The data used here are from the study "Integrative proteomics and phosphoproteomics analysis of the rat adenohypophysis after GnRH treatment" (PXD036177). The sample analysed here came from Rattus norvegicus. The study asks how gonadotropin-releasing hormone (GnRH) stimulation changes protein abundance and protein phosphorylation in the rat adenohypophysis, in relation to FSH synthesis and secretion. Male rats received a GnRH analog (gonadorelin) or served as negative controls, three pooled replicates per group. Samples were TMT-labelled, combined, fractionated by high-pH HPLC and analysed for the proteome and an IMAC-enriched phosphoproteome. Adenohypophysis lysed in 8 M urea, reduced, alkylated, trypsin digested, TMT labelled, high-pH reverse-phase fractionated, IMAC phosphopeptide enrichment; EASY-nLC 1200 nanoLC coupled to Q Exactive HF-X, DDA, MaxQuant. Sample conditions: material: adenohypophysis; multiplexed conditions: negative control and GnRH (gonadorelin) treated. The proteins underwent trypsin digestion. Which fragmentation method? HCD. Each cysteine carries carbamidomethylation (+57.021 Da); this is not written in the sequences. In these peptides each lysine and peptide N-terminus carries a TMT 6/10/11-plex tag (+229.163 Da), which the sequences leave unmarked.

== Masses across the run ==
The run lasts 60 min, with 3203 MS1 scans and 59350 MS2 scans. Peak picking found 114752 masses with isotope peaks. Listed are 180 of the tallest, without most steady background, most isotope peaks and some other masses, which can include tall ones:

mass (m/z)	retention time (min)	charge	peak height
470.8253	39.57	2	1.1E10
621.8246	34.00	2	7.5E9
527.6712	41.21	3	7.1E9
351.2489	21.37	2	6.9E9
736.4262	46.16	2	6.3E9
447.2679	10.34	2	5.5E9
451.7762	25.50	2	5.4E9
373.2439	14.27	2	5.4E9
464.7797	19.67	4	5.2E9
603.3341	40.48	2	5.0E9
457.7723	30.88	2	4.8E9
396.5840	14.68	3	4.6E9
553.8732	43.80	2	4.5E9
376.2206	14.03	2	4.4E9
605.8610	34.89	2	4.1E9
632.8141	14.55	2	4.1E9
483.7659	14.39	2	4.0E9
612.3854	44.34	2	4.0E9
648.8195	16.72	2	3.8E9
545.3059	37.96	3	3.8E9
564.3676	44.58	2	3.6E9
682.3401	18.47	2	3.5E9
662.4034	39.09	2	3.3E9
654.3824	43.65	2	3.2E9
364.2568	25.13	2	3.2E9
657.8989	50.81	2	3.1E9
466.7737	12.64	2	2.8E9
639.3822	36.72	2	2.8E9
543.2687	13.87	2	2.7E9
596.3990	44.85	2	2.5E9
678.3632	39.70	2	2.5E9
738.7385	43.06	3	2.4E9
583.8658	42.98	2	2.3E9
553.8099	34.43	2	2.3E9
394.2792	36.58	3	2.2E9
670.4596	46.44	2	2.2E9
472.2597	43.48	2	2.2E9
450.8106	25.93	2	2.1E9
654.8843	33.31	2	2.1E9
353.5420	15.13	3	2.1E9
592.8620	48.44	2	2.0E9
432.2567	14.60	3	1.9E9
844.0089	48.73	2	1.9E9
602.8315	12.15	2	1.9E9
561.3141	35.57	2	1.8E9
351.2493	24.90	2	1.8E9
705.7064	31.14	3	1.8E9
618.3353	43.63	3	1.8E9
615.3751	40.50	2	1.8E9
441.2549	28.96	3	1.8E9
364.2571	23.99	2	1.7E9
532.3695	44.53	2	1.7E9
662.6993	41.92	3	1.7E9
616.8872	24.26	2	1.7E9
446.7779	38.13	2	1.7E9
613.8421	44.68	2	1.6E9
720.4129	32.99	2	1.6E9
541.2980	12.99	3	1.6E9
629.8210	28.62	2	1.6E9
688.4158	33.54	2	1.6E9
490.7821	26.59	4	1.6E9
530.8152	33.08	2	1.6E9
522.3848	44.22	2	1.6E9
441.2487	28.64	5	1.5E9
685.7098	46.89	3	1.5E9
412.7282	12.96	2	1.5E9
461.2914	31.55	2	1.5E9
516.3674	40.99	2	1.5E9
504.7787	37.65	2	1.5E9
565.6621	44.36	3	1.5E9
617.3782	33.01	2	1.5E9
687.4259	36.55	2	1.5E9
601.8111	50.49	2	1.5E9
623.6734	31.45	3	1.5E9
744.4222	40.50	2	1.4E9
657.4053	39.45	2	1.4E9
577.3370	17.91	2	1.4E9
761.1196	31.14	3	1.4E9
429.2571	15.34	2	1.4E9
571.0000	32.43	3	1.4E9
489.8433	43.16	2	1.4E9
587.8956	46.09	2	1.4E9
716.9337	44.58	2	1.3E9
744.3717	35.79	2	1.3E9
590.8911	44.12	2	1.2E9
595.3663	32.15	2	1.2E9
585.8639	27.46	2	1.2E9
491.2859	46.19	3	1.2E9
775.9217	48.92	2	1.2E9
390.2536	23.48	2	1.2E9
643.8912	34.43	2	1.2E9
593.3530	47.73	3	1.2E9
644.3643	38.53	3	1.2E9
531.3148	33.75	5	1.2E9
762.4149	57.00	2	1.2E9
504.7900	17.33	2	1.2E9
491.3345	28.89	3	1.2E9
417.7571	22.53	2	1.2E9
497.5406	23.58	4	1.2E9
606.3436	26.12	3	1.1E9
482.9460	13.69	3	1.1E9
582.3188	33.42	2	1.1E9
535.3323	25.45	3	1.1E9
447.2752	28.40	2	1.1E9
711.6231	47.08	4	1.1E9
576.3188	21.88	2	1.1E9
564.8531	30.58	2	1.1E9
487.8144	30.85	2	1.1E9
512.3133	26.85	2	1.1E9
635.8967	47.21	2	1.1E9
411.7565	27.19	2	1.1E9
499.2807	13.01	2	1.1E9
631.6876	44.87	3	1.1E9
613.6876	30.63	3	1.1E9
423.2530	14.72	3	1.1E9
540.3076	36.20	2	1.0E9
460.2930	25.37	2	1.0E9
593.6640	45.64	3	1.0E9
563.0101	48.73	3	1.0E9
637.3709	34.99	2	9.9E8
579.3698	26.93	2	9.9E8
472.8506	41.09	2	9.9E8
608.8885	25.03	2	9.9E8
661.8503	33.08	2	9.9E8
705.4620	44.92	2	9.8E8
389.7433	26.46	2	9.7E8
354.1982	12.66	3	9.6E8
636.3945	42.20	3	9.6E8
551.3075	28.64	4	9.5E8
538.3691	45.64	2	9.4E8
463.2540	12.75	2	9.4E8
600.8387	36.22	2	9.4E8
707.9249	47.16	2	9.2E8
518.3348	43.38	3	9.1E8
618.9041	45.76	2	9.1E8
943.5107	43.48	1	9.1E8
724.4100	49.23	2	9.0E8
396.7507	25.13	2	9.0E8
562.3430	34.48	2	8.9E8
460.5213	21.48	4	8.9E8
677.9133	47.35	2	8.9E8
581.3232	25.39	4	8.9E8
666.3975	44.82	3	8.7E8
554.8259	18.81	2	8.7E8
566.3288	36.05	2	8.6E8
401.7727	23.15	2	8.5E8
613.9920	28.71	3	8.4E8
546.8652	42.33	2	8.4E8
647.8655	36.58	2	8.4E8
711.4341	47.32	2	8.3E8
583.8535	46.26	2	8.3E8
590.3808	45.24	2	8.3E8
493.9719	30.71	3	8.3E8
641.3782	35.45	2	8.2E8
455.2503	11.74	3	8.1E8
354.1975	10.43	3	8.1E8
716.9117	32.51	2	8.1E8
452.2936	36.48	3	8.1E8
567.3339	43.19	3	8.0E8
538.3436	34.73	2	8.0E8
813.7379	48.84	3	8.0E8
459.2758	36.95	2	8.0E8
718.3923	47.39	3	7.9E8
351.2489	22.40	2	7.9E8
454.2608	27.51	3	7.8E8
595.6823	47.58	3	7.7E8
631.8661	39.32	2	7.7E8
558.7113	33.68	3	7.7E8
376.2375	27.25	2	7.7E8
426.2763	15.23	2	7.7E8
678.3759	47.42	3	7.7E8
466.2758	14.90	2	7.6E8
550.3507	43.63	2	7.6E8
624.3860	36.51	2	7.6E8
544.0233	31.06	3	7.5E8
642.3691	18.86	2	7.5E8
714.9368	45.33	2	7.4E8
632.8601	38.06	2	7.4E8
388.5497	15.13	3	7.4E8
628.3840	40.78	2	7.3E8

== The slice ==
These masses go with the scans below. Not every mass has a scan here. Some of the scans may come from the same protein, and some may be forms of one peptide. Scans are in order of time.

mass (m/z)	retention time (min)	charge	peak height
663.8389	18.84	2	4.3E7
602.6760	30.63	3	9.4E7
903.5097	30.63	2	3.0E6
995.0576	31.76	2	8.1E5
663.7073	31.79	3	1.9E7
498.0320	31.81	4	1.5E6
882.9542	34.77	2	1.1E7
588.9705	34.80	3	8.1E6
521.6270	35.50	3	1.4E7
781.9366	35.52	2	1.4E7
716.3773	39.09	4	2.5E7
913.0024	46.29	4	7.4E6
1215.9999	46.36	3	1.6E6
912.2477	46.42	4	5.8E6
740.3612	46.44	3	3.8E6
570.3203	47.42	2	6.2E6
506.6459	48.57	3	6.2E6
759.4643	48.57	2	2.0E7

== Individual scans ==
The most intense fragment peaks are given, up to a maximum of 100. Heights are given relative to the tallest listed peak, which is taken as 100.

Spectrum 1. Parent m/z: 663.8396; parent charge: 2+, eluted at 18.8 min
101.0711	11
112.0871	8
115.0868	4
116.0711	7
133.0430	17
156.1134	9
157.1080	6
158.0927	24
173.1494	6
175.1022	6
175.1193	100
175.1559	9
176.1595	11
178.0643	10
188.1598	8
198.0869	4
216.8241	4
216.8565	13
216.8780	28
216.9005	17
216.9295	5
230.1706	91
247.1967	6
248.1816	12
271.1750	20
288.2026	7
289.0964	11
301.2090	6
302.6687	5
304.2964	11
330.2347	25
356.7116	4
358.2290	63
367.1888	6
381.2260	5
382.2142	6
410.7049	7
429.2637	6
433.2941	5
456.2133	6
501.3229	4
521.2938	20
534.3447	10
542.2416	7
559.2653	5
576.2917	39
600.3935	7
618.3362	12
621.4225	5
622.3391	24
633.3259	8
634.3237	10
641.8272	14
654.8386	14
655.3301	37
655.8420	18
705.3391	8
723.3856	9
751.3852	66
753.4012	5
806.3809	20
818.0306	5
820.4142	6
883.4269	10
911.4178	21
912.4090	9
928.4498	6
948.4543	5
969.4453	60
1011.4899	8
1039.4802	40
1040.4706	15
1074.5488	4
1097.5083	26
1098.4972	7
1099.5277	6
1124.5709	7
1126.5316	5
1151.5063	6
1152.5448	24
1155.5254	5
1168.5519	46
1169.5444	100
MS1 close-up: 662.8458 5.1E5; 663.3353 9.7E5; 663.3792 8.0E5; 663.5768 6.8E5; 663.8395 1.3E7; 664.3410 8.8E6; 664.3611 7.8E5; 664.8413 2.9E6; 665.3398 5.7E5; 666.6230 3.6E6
Candidate: QYTECQLR, 0.99
Protein: TP53-binding protein 1 (Tp53bp1, F1M842)
Ions assigned:
* 175.1193 = y1
* 288.2026 = y2
* 576.2917 = y4
* 705.3391 = y5
* 806.3809 = y6
* 969.4453 = y7
* 358.2290 = b1
* 521.2938 = b2
* 622.3391 = b3
* 751.3852 = b4
* 911.4178 = b5
* 1039.4802 = b6
* 1152.5448 = b7
* 157.1080 = y1-H2O
* 158.0927 = y1-NH3
* 271.1750 = y2-NH3
* 559.2653 = y4-NH3
* 330.2347 = a1
* 723.3856 = a4
* 654.8386 = p-H2O++
* 655.3301 = p-NH3++
* 289.0964 = internal CQ
* 101.0711 = immonium Q
* 112.0871 = immonium R-NH3
* 133.0430 = immonium C(cam)
* 230.1706 = cleaved tag

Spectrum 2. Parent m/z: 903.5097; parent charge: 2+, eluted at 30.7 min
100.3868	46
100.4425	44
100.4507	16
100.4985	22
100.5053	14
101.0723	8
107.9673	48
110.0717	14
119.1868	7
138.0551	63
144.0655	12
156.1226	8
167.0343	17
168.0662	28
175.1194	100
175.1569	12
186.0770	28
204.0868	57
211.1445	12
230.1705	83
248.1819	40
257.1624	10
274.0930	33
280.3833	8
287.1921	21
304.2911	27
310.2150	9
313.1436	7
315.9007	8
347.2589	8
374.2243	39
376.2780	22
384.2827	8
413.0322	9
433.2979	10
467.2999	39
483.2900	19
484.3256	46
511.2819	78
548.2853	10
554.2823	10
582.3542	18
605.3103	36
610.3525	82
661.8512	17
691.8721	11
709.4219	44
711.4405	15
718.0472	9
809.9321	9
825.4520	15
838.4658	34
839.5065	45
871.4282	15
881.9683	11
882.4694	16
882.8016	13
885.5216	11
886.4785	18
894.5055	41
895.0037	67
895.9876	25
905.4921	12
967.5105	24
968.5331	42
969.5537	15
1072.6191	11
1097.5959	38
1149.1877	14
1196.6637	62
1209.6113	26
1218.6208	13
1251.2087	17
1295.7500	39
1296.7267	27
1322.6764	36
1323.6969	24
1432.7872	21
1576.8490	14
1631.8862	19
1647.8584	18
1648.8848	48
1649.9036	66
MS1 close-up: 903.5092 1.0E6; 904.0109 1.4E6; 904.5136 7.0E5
Candidate: GSHVVEEQNLPLVR, 0.99
Protein: TP53-binding protein 1 (Tp53bp1, F1M842)
Ions assigned:
* 175.1194 = y1
* 484.3256 = y4
* 711.4405 = y6
* 839.5065 = y7
* 1097.5959 = y9
* 1196.6637 = y10
* 1295.7500 = y11
* 1432.7872 = y12
* 287.1921 = b1
* 374.2243 = b2
* 511.2819 = b3
* 610.3525 = b4
* 709.4219 = b5
* 838.4658 = b6
* 967.5105 = b7
* 548.2853 = b8++
* 1209.6113 = b9
* 605.3103 = b9++
* 1322.6764 = b10
* 661.8512 = b10++
* 1631.8862 = b13
* 257.1624 = y2-NH3
* 467.2999 = y4-NH3
* 483.2900 = a3
* 582.3542 = a4
* 894.5055 = p-H2O++
* 895.0037 = p-NH3++
* 211.1445 = internal LP
* 310.2150 = internal PLV
* 101.0723 = immonium Q
* 110.0717 = immonium H
* 230.1705 = cleaved tag

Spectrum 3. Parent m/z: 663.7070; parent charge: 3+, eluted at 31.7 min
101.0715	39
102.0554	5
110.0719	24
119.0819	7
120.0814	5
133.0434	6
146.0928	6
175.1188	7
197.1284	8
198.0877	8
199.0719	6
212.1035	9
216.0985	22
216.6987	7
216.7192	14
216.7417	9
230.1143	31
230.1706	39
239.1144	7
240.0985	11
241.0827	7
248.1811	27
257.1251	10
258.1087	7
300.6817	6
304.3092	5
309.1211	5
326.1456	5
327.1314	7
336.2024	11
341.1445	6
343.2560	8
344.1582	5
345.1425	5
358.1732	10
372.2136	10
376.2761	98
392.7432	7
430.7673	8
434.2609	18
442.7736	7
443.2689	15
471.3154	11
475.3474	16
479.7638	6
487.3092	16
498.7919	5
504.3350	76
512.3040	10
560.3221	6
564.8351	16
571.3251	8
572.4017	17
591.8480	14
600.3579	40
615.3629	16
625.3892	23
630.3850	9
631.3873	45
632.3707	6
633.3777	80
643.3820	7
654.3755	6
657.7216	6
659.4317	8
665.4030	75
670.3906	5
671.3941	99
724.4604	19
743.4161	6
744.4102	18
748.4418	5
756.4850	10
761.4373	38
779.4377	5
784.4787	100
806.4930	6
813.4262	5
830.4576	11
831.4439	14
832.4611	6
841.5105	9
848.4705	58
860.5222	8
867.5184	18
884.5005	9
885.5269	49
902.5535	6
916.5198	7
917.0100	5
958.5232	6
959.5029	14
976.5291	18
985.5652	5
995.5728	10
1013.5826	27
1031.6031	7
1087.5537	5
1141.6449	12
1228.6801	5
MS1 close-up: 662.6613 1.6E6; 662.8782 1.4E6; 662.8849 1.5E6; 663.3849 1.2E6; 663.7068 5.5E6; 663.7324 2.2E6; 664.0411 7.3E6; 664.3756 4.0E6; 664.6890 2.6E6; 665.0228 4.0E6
Candidate: IQEALTQQSQEQK, 0.99
Protein: Coiled-coil domain-containing protein 91 (Ccdc91, Q6AY97)
Ions assigned:
* 376.2761 = y1
* 504.3350 = y2
* 633.3777 = y3
* 761.4373 = y4
* 848.4705 = y5
* 976.5291 = y6
* 343.2560 = b1
* 471.3154 = b2
* 600.3579 = b3
* 671.3941 = b4
* 784.4787 = b5
* 885.5269 = b6
* 1013.5826 = b7
* 1141.6449 = b8
* 1228.6801 = b9
* 487.3092 = y2-NH3
* 615.3629 = y3-H2O
* 744.4102 = y4-NH3
* 372.2136 = y4-H2O++
* 830.4576 = y5-H2O
* 831.4439 = y5-NH3
* 958.5232 = y6-H2O
* 959.5029 = y6-NH3
* 479.7638 = y6-H2O++
* 1087.5537 = y7-NH3
* 867.5184 = b6-H2O
* 995.5728 = b7-H2O
* 756.4850 = a5
* 198.0877 = internal QS-H2O
* 212.1035 = internal TQ-H2O
* 216.0985 = internal QS
* 230.1143 = internal TQ
* 240.0985 = internal QE-H2O
* 257.1251 = internal QQ
* 258.1087 = internal QE
* 326.1456 = internal QQS-H2O
* 327.1314 = internal SQE-H2O
* 344.1582 = internal QQS
* 345.1425 = internal SQE
* 358.1732 = internal TQQ
* 101.0715 = immonium Q
* 102.0554 = immonium E
* 230.1706 = cleaved tag
Probably mixed in: GPQLVCTGSDDGTVK/3 at m/z 664.69, with y2 475.3474, b3 512.3040, b4 625.3892, b5 724.4604, y5 748.4418

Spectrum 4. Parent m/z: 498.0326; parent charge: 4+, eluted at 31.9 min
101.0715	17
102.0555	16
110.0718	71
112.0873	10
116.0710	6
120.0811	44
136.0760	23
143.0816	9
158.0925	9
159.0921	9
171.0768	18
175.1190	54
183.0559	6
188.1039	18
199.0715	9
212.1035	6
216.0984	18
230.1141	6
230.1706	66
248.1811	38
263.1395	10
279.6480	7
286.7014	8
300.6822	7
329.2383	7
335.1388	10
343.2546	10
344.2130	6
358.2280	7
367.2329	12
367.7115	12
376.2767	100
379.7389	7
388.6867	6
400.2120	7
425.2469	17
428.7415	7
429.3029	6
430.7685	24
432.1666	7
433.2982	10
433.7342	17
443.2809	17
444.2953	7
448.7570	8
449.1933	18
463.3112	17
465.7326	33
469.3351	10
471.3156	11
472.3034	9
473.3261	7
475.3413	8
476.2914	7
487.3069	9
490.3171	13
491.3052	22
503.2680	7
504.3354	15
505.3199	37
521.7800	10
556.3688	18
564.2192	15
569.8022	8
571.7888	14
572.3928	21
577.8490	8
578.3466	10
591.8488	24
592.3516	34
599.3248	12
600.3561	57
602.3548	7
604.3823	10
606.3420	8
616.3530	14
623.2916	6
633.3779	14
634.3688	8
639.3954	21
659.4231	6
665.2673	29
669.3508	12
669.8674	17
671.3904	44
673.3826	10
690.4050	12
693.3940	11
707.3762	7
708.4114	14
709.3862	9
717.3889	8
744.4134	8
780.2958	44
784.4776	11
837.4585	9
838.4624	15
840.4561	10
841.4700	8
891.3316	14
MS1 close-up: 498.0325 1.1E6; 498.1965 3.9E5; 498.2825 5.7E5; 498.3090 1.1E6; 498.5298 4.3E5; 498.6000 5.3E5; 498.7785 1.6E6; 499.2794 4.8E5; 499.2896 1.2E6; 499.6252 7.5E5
The same neutral mass as scan 3, in a different charge state and at about the same time. The peaks in common include that scan's b1, b2, b3, b4, b5, y1, y2 and y3.
Candidate: IQEALTQQSQEQK, 0.99
Protein: Coiled-coil domain-containing protein 91 (Ccdc91, Q6AY97)
Ions assigned:
* 376.2767 = y1
* 504.3354 = y2
* 633.3779 = y3
* 343.2546 = b1
* 471.3156 = b2
* 600.3561 = b3
* 671.3904 = b4
* 784.4776 = b5
* 487.3069 = y2-NH3
* 616.3530 = y3-NH3
* 744.4134 = y4-NH3
* 101.0715 = immonium Q
* 102.0555 = immonium E
* 230.1706 = cleaved tag

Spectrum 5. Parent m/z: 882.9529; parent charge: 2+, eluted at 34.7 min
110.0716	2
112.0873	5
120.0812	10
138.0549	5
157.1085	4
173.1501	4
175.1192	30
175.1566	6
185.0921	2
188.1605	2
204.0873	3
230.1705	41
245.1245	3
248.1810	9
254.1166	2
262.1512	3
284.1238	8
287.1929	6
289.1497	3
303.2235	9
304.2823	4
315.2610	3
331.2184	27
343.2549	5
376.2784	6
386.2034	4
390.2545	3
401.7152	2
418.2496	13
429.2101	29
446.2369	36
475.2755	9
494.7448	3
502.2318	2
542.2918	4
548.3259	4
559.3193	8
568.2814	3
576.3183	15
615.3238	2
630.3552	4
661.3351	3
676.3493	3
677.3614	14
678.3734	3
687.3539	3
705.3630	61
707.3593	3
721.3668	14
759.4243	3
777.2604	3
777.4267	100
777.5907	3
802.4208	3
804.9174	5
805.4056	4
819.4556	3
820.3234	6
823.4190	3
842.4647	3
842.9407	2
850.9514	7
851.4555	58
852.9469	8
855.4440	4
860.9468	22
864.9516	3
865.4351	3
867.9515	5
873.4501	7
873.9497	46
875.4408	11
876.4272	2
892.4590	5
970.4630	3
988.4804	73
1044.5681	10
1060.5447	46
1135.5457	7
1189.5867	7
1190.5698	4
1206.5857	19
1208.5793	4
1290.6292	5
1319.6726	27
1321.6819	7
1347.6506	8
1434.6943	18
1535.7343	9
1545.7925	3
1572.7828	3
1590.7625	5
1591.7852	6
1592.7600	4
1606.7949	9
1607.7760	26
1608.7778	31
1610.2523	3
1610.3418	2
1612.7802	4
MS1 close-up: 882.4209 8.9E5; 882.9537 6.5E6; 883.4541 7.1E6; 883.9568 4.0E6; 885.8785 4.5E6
Candidate: TSGTEPADFALPSSR, 0.99
Protein: TP53-binding protein 1 (Tp53bp1, F1M842)
Ions assigned:
* 175.1192 = y1
* 262.1512 = y2
* 446.2369 = y4
* 559.3193 = y5
* 630.3552 = y6
* 777.4267 = y7
* 892.4590 = y8
* 1060.5447 = y10
* 1189.5867 = y11
* 1290.6292 = y12
* 1347.6506 = y13
* 1434.6943 = y14
* 331.2184 = b1
* 418.2496 = b2
* 475.2755 = b3
* 576.3183 = b4
* 705.3630 = b5
* 802.4208 = b6
* 873.4501 = b7
* 988.4804 = b8
* 1135.5457 = b9
* 1206.5857 = b10
* 1319.6726 = b11
* 157.1085 = y1-H2O
* 245.1245 = y2-NH3
* 429.2101 = y4-NH3
* 542.2918 = y5-NH3
* 759.4243 = y7-H2O
* 687.3539 = b5-H2O
* 855.4440 = b7-H2O
* 970.4630 = b8-H2O
* 1572.7828 = b14-H2O
* 303.2235 = a1
* 390.2545 = a2
* 548.3259 = a4
* 873.9497 = p-H2O++
* 185.0921 = internal PS
* 284.1238 = internal PAD
* 502.2318 = internal PADFA
* 112.0873 = immonium R-NH3
* 120.0812 = immonium F
* 230.1705 = cleaved tag

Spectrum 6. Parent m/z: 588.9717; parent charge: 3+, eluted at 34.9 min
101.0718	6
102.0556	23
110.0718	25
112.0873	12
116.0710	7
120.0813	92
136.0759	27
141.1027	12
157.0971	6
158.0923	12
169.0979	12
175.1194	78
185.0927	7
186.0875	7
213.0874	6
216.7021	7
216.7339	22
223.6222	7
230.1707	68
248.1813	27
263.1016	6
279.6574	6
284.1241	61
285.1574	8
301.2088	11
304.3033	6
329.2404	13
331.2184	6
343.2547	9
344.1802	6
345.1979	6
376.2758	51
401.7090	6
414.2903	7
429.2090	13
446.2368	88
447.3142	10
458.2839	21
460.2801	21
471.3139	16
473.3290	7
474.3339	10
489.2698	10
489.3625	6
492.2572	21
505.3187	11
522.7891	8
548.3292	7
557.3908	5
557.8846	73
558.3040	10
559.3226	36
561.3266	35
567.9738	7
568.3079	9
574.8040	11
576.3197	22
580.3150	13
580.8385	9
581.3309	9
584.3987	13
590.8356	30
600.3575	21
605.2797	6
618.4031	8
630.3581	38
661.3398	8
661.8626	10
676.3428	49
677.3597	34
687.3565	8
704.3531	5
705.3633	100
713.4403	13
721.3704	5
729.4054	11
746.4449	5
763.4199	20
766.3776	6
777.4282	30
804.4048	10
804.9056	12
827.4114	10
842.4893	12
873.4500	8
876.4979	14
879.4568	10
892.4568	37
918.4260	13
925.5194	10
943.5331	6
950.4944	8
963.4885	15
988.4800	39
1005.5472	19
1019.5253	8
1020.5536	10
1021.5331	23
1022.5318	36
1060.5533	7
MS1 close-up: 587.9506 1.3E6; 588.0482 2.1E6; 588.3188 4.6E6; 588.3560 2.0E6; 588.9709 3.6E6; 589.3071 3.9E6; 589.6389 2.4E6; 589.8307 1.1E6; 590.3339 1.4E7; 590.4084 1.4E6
The same neutral mass as scan 5, at another charge and at about the same time. Shared peaks include that scan's b8, y1, y4, y5, y6, y7, y8 and y10.
Candidate: TSGTEPADFALPSSR, 0.99
Protein: TP53-binding protein 1 (Tp53bp1, F1M842)
Ions assigned:
* 175.1194 = y1
* 446.2368 = y4
* 223.6222 = y4++
* 559.3226 = y5
* 630.3581 = y6
* 777.4282 = y7
* 892.4568 = y8
* 963.4885 = y9
* 1060.5533 = y10
* 331.2184 = b1
* 576.3197 = b4
* 705.3633 = b5
* 873.4500 = b7
* 988.4800 = b8
* 158.0923 = y1-NH3
* 429.2090 = y4-NH3
* 558.3040 = b4-H2O
* 687.3565 = b5-H2O
* 548.3292 = a4
* 284.1241 = internal PAD
* 102.0556 = immonium E
* 112.0873 = immonium R-NH3
* 120.0813 = immonium F
* 230.1707 = cleaved tag

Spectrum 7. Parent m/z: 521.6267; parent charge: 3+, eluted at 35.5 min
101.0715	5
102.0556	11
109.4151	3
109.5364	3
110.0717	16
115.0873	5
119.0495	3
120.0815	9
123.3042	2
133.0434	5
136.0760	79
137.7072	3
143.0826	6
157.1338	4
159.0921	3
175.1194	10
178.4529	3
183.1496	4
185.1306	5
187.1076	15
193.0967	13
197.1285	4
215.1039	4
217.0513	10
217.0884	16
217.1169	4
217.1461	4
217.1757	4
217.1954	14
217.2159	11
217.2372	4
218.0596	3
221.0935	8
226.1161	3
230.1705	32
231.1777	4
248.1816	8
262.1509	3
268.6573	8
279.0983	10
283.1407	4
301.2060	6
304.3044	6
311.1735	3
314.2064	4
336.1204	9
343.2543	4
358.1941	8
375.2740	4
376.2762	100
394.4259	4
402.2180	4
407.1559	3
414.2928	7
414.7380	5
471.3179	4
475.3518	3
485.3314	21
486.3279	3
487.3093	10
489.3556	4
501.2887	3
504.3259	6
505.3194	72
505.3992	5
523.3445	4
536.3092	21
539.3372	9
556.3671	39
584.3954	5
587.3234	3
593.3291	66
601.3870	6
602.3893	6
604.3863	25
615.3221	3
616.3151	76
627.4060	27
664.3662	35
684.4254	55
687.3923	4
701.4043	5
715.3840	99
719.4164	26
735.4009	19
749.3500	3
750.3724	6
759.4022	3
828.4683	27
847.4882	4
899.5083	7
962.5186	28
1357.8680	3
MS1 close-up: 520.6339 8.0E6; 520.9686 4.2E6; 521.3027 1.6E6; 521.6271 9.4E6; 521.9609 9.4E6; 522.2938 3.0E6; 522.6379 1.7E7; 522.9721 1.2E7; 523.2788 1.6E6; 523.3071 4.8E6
Candidate: GDVDVLAAGCK, 0.99
Protein: TP53-binding protein 1 (Tp53bp1, F1M842)
Ions assigned:
* 376.2762 = y1
* 536.3092 = y2
* 268.6573 = y2++
* 593.3291 = y3
* 664.3662 = y4
* 735.4009 = y5
* 402.2180 = b2
* 501.2887 = b3
* 616.3151 = b4
* 715.3840 = b5
* 828.4683 = b6
* 899.5083 = b7
* 687.3923 = a5
* 133.0434 = immonium C(cam)
* 230.1705 = cleaved tag

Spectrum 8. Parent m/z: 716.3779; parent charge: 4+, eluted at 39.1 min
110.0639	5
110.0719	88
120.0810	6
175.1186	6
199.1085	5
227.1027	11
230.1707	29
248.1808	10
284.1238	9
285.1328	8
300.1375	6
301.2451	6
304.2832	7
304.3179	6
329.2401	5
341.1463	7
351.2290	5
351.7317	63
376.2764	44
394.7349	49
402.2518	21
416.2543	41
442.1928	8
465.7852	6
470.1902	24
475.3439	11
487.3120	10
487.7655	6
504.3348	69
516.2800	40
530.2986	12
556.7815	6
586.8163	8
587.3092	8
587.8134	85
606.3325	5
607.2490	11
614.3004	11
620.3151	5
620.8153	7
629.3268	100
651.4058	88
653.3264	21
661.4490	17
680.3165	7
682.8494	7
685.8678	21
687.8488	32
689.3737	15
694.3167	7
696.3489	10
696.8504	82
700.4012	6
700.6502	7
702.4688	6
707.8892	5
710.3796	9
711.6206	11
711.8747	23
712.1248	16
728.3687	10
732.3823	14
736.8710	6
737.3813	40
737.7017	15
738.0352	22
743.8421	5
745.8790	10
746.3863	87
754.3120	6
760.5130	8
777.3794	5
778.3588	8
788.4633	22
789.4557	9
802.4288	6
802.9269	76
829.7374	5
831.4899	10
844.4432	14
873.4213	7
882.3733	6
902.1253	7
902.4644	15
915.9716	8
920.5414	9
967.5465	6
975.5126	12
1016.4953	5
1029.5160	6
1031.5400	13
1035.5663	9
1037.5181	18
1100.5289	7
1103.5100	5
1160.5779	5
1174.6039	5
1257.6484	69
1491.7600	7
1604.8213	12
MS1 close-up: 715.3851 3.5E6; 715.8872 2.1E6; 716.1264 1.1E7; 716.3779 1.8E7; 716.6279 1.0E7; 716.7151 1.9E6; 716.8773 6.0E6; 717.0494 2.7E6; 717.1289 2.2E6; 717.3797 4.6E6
Candidate: KDEPMDMSVIPEGGEHFQK selected as M+1, 0.99
Protein: TP53-binding protein 1 (Tp53bp1, F1M842)
Ions assigned:
* 376.2764 = y1
* 504.3348 = y2
* 651.4058 = y3
* 788.4633 = y4
* 394.7349 = y4++
* 487.7655 = y6++
* 1031.5400 = y7
* 516.2800 = y7++
* 1160.5779 = y8
* 1257.6484 = y9
* 629.3268 = y9++
* 685.8678 = y10++
* 844.4432 = y13++
* 702.4688 = b2
* 351.7317 = b2++
* 831.4899 = b3
* 416.2543 = b3++
* 530.2986 = b5++
* 1174.6039 = b6
* 587.8134 = b6++
* 653.3264 = b7++
* 696.8504 = b8++
* 1491.7600 = b9
* 746.3863 = b9++
* 1604.8213 = b10
* 802.9269 = b10++
* 915.9716 = b12++
* 1037.5181 = b15++
* 737.7017 = b16+++
* 487.3120 = y2-NH3
* 620.3151 = y9-H2O++
* 620.8153 = y9-NH3++
* 687.8488 = b8-H2O++
* 737.3813 = b9-H2O++
* 711.6206 = p-H2O++++
* 711.8747 = p-NH3++++
* 199.1085 = internal EP-CO
* 227.1027 = internal EP
* 284.1238 = internal PEG
* 285.1328 = internal HF
* 341.1463 = internal PEGG
* 470.1902 = internal PEGGE
* 607.2490 = internal PEGGEH
* 110.0719 = immonium H
* 120.0810 = immonium F
* 230.1707 = cleaved tag
* 712.1248 = p-NH3++++ isotope
* 738.0352 = b16+++ isotope

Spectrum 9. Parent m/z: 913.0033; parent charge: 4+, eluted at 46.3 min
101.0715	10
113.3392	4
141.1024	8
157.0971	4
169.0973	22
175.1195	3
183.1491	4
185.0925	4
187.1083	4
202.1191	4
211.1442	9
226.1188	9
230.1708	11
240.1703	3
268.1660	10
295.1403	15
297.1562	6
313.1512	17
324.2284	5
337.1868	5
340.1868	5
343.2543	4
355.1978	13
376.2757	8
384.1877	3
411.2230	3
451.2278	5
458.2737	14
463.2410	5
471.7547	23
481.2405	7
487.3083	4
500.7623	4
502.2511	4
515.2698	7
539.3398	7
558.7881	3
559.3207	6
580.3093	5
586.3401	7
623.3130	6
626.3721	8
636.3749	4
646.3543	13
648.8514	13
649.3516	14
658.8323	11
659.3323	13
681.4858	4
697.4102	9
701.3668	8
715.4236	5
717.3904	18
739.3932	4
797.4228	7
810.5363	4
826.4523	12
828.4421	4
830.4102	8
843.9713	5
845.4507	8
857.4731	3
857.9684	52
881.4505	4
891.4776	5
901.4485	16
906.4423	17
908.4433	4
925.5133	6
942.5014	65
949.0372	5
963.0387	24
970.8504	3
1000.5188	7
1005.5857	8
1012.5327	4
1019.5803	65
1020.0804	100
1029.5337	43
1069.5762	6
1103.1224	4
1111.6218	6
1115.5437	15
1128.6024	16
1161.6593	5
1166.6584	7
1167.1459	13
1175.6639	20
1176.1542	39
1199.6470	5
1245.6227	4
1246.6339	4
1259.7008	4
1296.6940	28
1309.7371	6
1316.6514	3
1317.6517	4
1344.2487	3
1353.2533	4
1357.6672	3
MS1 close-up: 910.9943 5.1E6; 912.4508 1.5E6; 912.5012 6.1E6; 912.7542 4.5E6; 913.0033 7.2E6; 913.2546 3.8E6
Candidate: LQDDEAVDIEKPLLPSQPAVSPQASTPVSR selected as M+3, 0.98
Protein: TP53-binding protein 1 (Tp53bp1, F1M842)
Ions assigned:
* 175.1195 = y1
* 458.2737 = y4
* 559.3207 = y5
* 646.3543 = y6
* 717.3904 = y7
* 845.4507 = y8
* 942.5014 = y9
* 471.7547 = y9++
* 1029.5337 = y10
* 515.2698 = y10++
* 1128.6024 = y11
* 1199.6470 = y12
* 1296.6940 = y13
* 648.8514 = y13++
* 343.2543 = b1
* 586.3401 = b3
* 701.3668 = b4
* 830.4102 = b5
* 901.4485 = b6
* 1000.5188 = b7
* 1115.5437 = b8
* 1357.6672 = b10
* 857.9684 = b11++
* 963.0387 = b13++
* 1019.5803 = b14++
* 1111.6218 = b16++
* 1259.7008 = b19++
* 463.2410 = y9-NH3++
* 1167.1459 = b17-NH3++
* 141.1024 = internal PA-CO
* 157.0971 = internal PS-CO
* 169.0973 = internal PA
* 183.1491 = internal PL-CO
* 185.0925 = internal PS
* 187.1083 = internal VS
* 211.1442 = internal PL
* 226.1188 = internal QP
* 268.1660 = internal PAV
* 295.1403 = internal PSQ-H2O
* 297.1562 = internal QPA
* 313.1512 = internal PSQ
* 324.2284 = internal PLL
* 355.1978 = internal PAVS
* 384.1877 = internal SQPA
* 481.2405 = internal PSQPA
* 487.3083 = internal EK
* 580.3093 = internal PSQPAV
* 636.3749 = internal PLLPSQ
* 681.4858 = internal KPLL
* 715.4236 = internal DIEK
* 101.0715 = immonium Q
* 230.1708 = cleaved tag
* 649.3516 = y13++ isotope
* 1020.0804 = b14++ isotope

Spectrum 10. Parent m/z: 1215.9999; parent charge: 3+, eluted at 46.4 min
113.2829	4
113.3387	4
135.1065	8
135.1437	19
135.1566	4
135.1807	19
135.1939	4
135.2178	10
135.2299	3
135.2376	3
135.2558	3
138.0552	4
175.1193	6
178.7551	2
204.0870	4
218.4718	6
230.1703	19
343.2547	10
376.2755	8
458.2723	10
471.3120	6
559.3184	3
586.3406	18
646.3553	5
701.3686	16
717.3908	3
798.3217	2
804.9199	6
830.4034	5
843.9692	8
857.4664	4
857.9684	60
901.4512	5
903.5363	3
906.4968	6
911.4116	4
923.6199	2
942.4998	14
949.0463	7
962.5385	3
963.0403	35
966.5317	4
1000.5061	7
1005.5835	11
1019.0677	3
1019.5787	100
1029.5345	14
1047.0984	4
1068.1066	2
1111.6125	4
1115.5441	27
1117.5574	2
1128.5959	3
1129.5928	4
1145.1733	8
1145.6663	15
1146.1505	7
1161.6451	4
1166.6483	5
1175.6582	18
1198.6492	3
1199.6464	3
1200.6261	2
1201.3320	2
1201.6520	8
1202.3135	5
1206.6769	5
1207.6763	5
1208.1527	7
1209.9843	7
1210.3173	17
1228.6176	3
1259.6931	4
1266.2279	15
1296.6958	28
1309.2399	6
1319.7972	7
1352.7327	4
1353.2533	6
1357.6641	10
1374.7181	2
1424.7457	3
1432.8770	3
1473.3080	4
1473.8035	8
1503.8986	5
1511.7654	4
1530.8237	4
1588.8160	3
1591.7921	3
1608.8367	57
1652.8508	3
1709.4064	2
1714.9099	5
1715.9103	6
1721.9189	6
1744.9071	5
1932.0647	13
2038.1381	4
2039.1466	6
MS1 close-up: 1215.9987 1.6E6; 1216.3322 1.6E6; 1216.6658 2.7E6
Candidate: LQDDEAVDIEKPLLPSQPAVSPQASTPVSR, 0.99
Protein: TP53-binding protein 1 (Tp53bp1, F1M842)
Ions assigned:
* 175.1193 = y1
* 458.2723 = y4
* 559.3184 = y5
* 646.3553 = y6
* 717.3908 = y7
* 942.4998 = y9
* 1029.5345 = y10
* 1128.5959 = y11
* 1199.6464 = y12
* 1296.6958 = y13
* 1424.7457 = y14
* 1511.7654 = y15
* 1608.8367 = y16
* 804.9199 = y16++
* 1721.9189 = y17
* 1932.0647 = y19
* 966.5317 = y19++
* 1145.1733 = y20++
* 1266.2279 = y22++
* 1473.3080 = y26++
* 1530.8237 = y27++
* 343.2547 = b1
* 471.3120 = b2
* 586.3406 = b3
* 701.3686 = b4
* 830.4034 = b5
* 901.4512 = b6
* 1000.5061 = b7
* 1115.5441 = b8
* 1228.6176 = b9
* 1357.6641 = b10
* 1714.9099 = b11
* 857.9684 = b11++
* 906.4968 = b12++
* 963.0403 = b13++
* 2038.1381 = b14
* 1019.5787 = b14++
* 1068.1066 = b15++
* 1111.6125 = b16++
* 1175.6582 = b17++
* 1259.6931 = b19++
* 1309.2399 = b20++
* 1352.7327 = b21++
* 1591.7921 = y16-NH3
* 1166.6483 = b17-H2O++
* 1200.6261 = a9
* 1209.9843 = p-H2O+++
* 1210.3173 = p-NH3+++
* 230.1703 = cleaved tag
* 1129.5928 = y11 isotope
* 1145.6663 = y20++ isotope
* 1473.8035 = y26++ isotope
* 1715.9103 = b11 isotope
* 2039.1466 = b14 isotope

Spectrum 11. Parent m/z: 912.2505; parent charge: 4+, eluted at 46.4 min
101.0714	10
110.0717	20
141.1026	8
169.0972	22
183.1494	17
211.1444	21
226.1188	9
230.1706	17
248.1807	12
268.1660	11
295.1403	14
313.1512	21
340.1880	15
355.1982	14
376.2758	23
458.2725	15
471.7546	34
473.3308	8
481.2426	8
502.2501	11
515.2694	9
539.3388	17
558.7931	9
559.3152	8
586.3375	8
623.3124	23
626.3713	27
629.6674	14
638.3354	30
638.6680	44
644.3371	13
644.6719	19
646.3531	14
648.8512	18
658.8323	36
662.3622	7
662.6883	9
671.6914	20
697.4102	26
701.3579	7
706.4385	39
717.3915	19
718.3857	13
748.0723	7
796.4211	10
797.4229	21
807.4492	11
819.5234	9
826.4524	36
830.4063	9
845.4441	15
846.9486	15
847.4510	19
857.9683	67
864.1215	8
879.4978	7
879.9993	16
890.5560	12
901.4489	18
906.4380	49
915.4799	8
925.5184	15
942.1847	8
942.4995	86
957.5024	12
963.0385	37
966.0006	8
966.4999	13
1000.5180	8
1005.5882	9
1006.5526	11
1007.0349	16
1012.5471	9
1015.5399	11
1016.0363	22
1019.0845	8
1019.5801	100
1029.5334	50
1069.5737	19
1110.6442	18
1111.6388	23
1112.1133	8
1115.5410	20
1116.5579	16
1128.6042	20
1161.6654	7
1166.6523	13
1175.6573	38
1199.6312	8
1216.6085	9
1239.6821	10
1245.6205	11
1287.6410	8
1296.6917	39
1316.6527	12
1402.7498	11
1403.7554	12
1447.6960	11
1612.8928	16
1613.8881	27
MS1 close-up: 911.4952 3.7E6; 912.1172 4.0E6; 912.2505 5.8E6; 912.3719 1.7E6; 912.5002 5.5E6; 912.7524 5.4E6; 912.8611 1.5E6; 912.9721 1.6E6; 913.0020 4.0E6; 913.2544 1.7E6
Same neutral mass as scan 10, in a different charge state and at about the same time. Shared peaks include that scan's y5, y6, y7, y9, y10, y11, y12 and y13.
Candidate: LQDDEAVDIEKPLLPSQPAVSPQASTPVSR, 0.99
Protein: TP53-binding protein 1 (Tp53bp1, F1M842)
Ions assigned:
* 458.2725 = y4
* 559.3152 = y5
* 646.3531 = y6
* 717.3915 = y7
* 845.4441 = y8
* 942.4995 = y9
* 471.7546 = y9++
* 1029.5334 = y10
* 515.2694 = y10++
* 1128.6042 = y11
* 1199.6312 = y12
* 1296.6917 = y13
* 648.8512 = y13++
* 586.3375 = b3
* 701.3579 = b4
* 830.4063 = b5
* 901.4489 = b6
* 1000.5180 = b7
* 1115.5410 = b8
* 857.9683 = b11++
* 963.0385 = b13++
* 1019.5801 = b14++
* 1175.6573 = b17++
* 1166.6523 = b17-H2O++
* 268.1660 = internal PAV
* 295.1403 = internal PSQ-H2O
* 313.1512 = internal PSQ
* 355.1982 = internal PAVS
* 481.2426 = internal PSQPA
* 101.0714 = immonium Q
* 230.1706 = cleaved tag

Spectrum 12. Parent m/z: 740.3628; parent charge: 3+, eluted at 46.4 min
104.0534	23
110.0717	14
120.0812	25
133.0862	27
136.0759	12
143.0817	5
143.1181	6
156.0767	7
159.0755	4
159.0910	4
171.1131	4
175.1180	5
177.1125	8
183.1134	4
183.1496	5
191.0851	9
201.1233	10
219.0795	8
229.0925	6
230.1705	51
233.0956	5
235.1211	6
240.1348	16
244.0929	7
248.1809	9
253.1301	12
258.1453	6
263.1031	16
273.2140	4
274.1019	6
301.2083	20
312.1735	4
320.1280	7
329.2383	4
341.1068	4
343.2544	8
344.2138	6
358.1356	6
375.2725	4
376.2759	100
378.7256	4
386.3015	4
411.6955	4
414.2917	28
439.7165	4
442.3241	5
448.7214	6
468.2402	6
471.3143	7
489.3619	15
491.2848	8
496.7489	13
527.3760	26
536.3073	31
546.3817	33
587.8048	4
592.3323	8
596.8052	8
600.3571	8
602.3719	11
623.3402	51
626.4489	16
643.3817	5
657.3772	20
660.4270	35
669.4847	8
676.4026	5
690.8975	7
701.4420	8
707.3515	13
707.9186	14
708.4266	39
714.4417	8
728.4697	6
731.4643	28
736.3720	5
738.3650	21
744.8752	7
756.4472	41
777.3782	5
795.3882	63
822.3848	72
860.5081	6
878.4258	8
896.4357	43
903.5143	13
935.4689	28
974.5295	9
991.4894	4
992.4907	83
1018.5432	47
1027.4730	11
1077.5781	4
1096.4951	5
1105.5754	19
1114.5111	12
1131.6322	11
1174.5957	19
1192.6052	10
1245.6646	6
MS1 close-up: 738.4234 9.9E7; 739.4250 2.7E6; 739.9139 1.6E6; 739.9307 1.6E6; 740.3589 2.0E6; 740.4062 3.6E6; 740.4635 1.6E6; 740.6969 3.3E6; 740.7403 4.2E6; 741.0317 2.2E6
Candidate: NFTDDLGLSMTGDSCK, 0.99
Protein: TP53-binding protein 1 (Tp53bp1, F1M842)
Ions assigned:
* 376.2759 = y1
* 536.3073 = y2
* 623.3402 = y3
* 312.1735 = y3++
* 738.3650 = y4
* 795.3882 = y5
* 896.4357 = y6
* 448.7214 = y6++
* 1027.4730 = y7
* 1114.5111 = y8
* 344.2138 = b1
* 491.2848 = b2
* 592.3323 = b3
* 707.3515 = b4
* 822.3848 = b5
* 935.4689 = b6
* 992.4907 = b7
* 1105.5754 = b8
* 1192.6052 = b9
* 777.3782 = y5-H2O
* 878.4258 = y6-H2O
* 439.7165 = y6-H2O++
* 1096.4951 = y8-H2O
* 1174.5957 = b9-H2O
* 1077.5781 = a8
* 143.1181 = internal LG-CO
* 159.0755 = internal TG
* 171.1131 = internal LG
* 183.1134 = internal LS-H2O
* 191.0851 = internal SM-CO
* 201.1233 = internal LS
* 219.0795 = internal SM
* 233.0956 = internal MT
* 240.1348 = internal GLS-H2O
* 258.1453 = internal GLS
* 274.1019 = internal TGD
* 320.1280 = internal SMT
* 104.0534 = immonium M
* 120.0812 = immonium F
* 230.1705 = cleaved tag

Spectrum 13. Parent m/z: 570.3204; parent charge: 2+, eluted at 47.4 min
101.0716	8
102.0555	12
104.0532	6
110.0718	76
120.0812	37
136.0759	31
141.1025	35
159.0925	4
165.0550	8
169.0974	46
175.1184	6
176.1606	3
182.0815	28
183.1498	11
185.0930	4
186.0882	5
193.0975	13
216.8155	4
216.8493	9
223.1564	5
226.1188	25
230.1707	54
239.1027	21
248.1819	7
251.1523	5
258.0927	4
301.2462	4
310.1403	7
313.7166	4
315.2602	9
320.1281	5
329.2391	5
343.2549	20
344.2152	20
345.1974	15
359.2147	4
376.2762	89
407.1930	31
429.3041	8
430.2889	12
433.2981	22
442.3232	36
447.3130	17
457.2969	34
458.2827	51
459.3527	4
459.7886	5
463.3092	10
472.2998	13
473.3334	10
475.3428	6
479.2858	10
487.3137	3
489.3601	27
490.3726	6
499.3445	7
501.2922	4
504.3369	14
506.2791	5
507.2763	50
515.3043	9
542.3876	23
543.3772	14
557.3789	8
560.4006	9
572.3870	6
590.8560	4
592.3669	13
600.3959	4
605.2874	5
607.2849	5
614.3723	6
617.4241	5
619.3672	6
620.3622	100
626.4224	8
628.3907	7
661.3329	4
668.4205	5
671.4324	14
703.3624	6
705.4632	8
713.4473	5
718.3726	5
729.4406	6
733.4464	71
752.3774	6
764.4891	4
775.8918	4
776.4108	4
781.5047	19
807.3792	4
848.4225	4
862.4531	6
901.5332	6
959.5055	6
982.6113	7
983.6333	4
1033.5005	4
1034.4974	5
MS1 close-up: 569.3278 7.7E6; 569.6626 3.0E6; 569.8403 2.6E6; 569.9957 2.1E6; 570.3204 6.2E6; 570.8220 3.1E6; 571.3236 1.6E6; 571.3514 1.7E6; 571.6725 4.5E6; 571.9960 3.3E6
Candidate: NYLLPAGY, 0.99
Protein: TP53-binding protein 1 (Tp53bp1, F1M842)
Ions assigned:
* 182.0815 = y1
* 239.1027 = y2
* 310.1403 = y3
* 407.1930 = y4
* 344.2152 = b1
* 507.2763 = b2
* 620.3622 = b3
* 733.4464 = b4
* 901.5332 = b6
* 479.2858 = a2
* 592.3669 = a3
* 226.1188 = internal PAG
* 136.0759 = immonium Y
* 230.1707 = cleaved tag

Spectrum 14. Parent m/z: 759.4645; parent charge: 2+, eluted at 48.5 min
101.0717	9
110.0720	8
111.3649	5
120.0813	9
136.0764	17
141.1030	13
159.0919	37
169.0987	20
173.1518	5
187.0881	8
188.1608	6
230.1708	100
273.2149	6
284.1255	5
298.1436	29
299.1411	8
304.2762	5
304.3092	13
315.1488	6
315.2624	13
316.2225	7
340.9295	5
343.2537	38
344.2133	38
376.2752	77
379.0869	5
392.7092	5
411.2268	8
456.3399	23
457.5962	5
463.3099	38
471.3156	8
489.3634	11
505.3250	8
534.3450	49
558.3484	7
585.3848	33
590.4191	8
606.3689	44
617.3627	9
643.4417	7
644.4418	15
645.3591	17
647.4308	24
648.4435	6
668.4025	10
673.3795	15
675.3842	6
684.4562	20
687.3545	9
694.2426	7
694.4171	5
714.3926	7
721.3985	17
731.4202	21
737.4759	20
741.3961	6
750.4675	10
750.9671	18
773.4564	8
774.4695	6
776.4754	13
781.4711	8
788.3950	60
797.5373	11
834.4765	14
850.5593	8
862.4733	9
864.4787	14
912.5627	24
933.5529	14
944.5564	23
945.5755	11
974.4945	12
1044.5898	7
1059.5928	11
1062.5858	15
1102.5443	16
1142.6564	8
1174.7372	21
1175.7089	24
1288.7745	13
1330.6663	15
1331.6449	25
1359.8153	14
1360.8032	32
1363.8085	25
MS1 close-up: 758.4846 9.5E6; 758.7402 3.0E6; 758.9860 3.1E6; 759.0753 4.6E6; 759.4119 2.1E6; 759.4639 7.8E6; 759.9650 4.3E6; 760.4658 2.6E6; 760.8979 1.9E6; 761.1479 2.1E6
Candidate: LLEVLDTEK, 0.99
Protein: Coiled-coil domain-containing protein 91 (Ccdc91, Q6AY97)
Ions assigned:
* 376.2752 = y1
* 505.3250 = y2
* 606.3689 = y3
* 721.3985 = y4
* 834.4765 = y5
* 933.5529 = y6
* 1062.5858 = y7
* 343.2537 = b1
* 456.3399 = b2
* 585.3848 = b3
* 684.4562 = b4
* 797.5373 = b5
* 912.5627 = b6
* 1142.6564 = b8
* 1044.5898 = y7-H2O
* 315.2624 = a1
* 750.4675 = p-H2O++
* 230.1708 = cleaved tag
* 750.9671 = p-H2O++ isotope

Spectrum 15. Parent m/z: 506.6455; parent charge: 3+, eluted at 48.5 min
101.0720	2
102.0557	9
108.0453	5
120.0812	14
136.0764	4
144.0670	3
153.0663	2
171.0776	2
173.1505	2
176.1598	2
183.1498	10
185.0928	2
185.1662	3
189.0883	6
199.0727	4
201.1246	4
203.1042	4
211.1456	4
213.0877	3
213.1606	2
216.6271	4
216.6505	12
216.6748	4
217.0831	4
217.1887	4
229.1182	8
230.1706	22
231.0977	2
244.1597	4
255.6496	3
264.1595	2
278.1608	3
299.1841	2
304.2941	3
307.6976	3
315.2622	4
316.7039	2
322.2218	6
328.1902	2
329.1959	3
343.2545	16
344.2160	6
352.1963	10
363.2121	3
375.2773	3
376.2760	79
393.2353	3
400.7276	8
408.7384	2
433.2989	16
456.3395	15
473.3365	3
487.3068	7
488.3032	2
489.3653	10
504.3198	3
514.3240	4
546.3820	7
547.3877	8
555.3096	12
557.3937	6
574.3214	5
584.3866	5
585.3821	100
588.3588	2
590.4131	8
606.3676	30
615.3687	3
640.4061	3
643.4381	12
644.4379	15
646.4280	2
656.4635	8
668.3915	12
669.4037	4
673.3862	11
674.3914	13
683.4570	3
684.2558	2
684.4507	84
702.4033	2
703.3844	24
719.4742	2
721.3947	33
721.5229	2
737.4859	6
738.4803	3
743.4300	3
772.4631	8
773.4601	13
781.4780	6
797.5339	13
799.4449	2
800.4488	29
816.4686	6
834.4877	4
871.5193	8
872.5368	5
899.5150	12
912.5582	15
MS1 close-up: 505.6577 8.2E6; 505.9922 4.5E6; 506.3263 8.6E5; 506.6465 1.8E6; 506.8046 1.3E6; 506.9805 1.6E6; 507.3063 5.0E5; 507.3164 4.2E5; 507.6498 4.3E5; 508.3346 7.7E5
The same neutral mass as scan 14, in a different charge state and at about the same time. Shared peaks include that scan's b2, b3, b4, b5, b6, y1, y3 and y4.
Candidate: LLEVLDTEK, 0.99
Protein: Coiled-coil domain-containing protein 91 (Ccdc91, Q6AY97)
Ions assigned:
* 376.2760 = y1
* 606.3676 = y3
* 721.3947 = y4
* 343.2545 = b1
* 456.3395 = b2
* 585.3821 = b3
* 684.4507 = b4
* 797.5339 = b5
* 912.5582 = b6
* 487.3068 = y2-H2O
* 244.1597 = y2-H2O++
* 588.3588 = y3-H2O
* 703.3844 = y4-H2O
* 352.1963 = y4-H2O++
* 816.4686 = y5-H2O
* 408.7384 = y5-H2O++
* 315.2622 = a1
* 185.1662 = internal VL-CO
* 189.0883 = internal DT-CO
* 199.0727 = internal DT-H2O
* 201.1246 = internal EV-CO
* 203.1042 = internal TE-CO
* 213.0877 = internal TE-H2O
* 213.1606 = internal VL
* 217.0831 = internal DT
* 229.1182 = internal EV
* 231.0977 = internal TE
* 328.1902 = internal VLD
* 102.0557 = immonium E
* 230.1706 = cleaved tag

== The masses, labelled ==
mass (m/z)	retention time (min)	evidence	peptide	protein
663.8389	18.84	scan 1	QYTECQLR	Tp53bp1
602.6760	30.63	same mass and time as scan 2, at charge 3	GSHVVEEQNLPLVR	Tp53bp1
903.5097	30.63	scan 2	GSHVVEEQNLPLVR	Tp53bp1
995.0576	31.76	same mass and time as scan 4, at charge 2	IQEALTQQSQEQK	Ccdc91
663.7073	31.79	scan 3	IQEALTQQSQEQK	Ccdc91
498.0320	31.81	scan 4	IQEALTQQSQEQK	Ccdc91
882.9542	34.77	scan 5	TSGTEPADFALPSSR	Tp53bp1
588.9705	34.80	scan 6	TSGTEPADFALPSSR	Tp53bp1
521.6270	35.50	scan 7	GDVDVLAAGCK	Tp53bp1
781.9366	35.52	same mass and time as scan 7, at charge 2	GDVDVLAAGCK	Tp53bp1
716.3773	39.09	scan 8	KDEPMDMSVIPEGGEHFQK selected as M+1	Tp53bp1
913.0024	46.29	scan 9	LQDDEAVDIEKPLLPSQPAVSPQASTPVSR selected as M+3	Tp53bp1
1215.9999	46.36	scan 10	LQDDEAVDIEKPLLPSQPAVSPQASTPVSR	Tp53bp1
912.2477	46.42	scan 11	LQDDEAVDIEKPLLPSQPAVSPQASTPVSR	Tp53bp1
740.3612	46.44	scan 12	NFTDDLGLSMTGDSCK	Tp53bp1
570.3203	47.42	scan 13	NYLLPAGY	Tp53bp1
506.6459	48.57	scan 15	LLEVLDTEK	Ccdc91
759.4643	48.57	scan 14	LLEVLDTEK	Ccdc91

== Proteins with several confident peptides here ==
- Scans 1, 2, 5, 6, 7, 8, 9, 10, 11, 12 and 13: 8 peptides of TP53-binding protein 1 (Tp53bp1, F1M842). These scans cover residues 250-263, 392-440, 501-516, 596-606, 1341-1355, 1774-1781 and 1845-1852 of its 1972 residues.
- Scans 3, 4, 14 and 15: 2 peptides of Coiled-coil domain-containing protein 91 (Ccdc91, Q6AY97). These scans cover residues 259-267 and 274-286 of its 442 residues.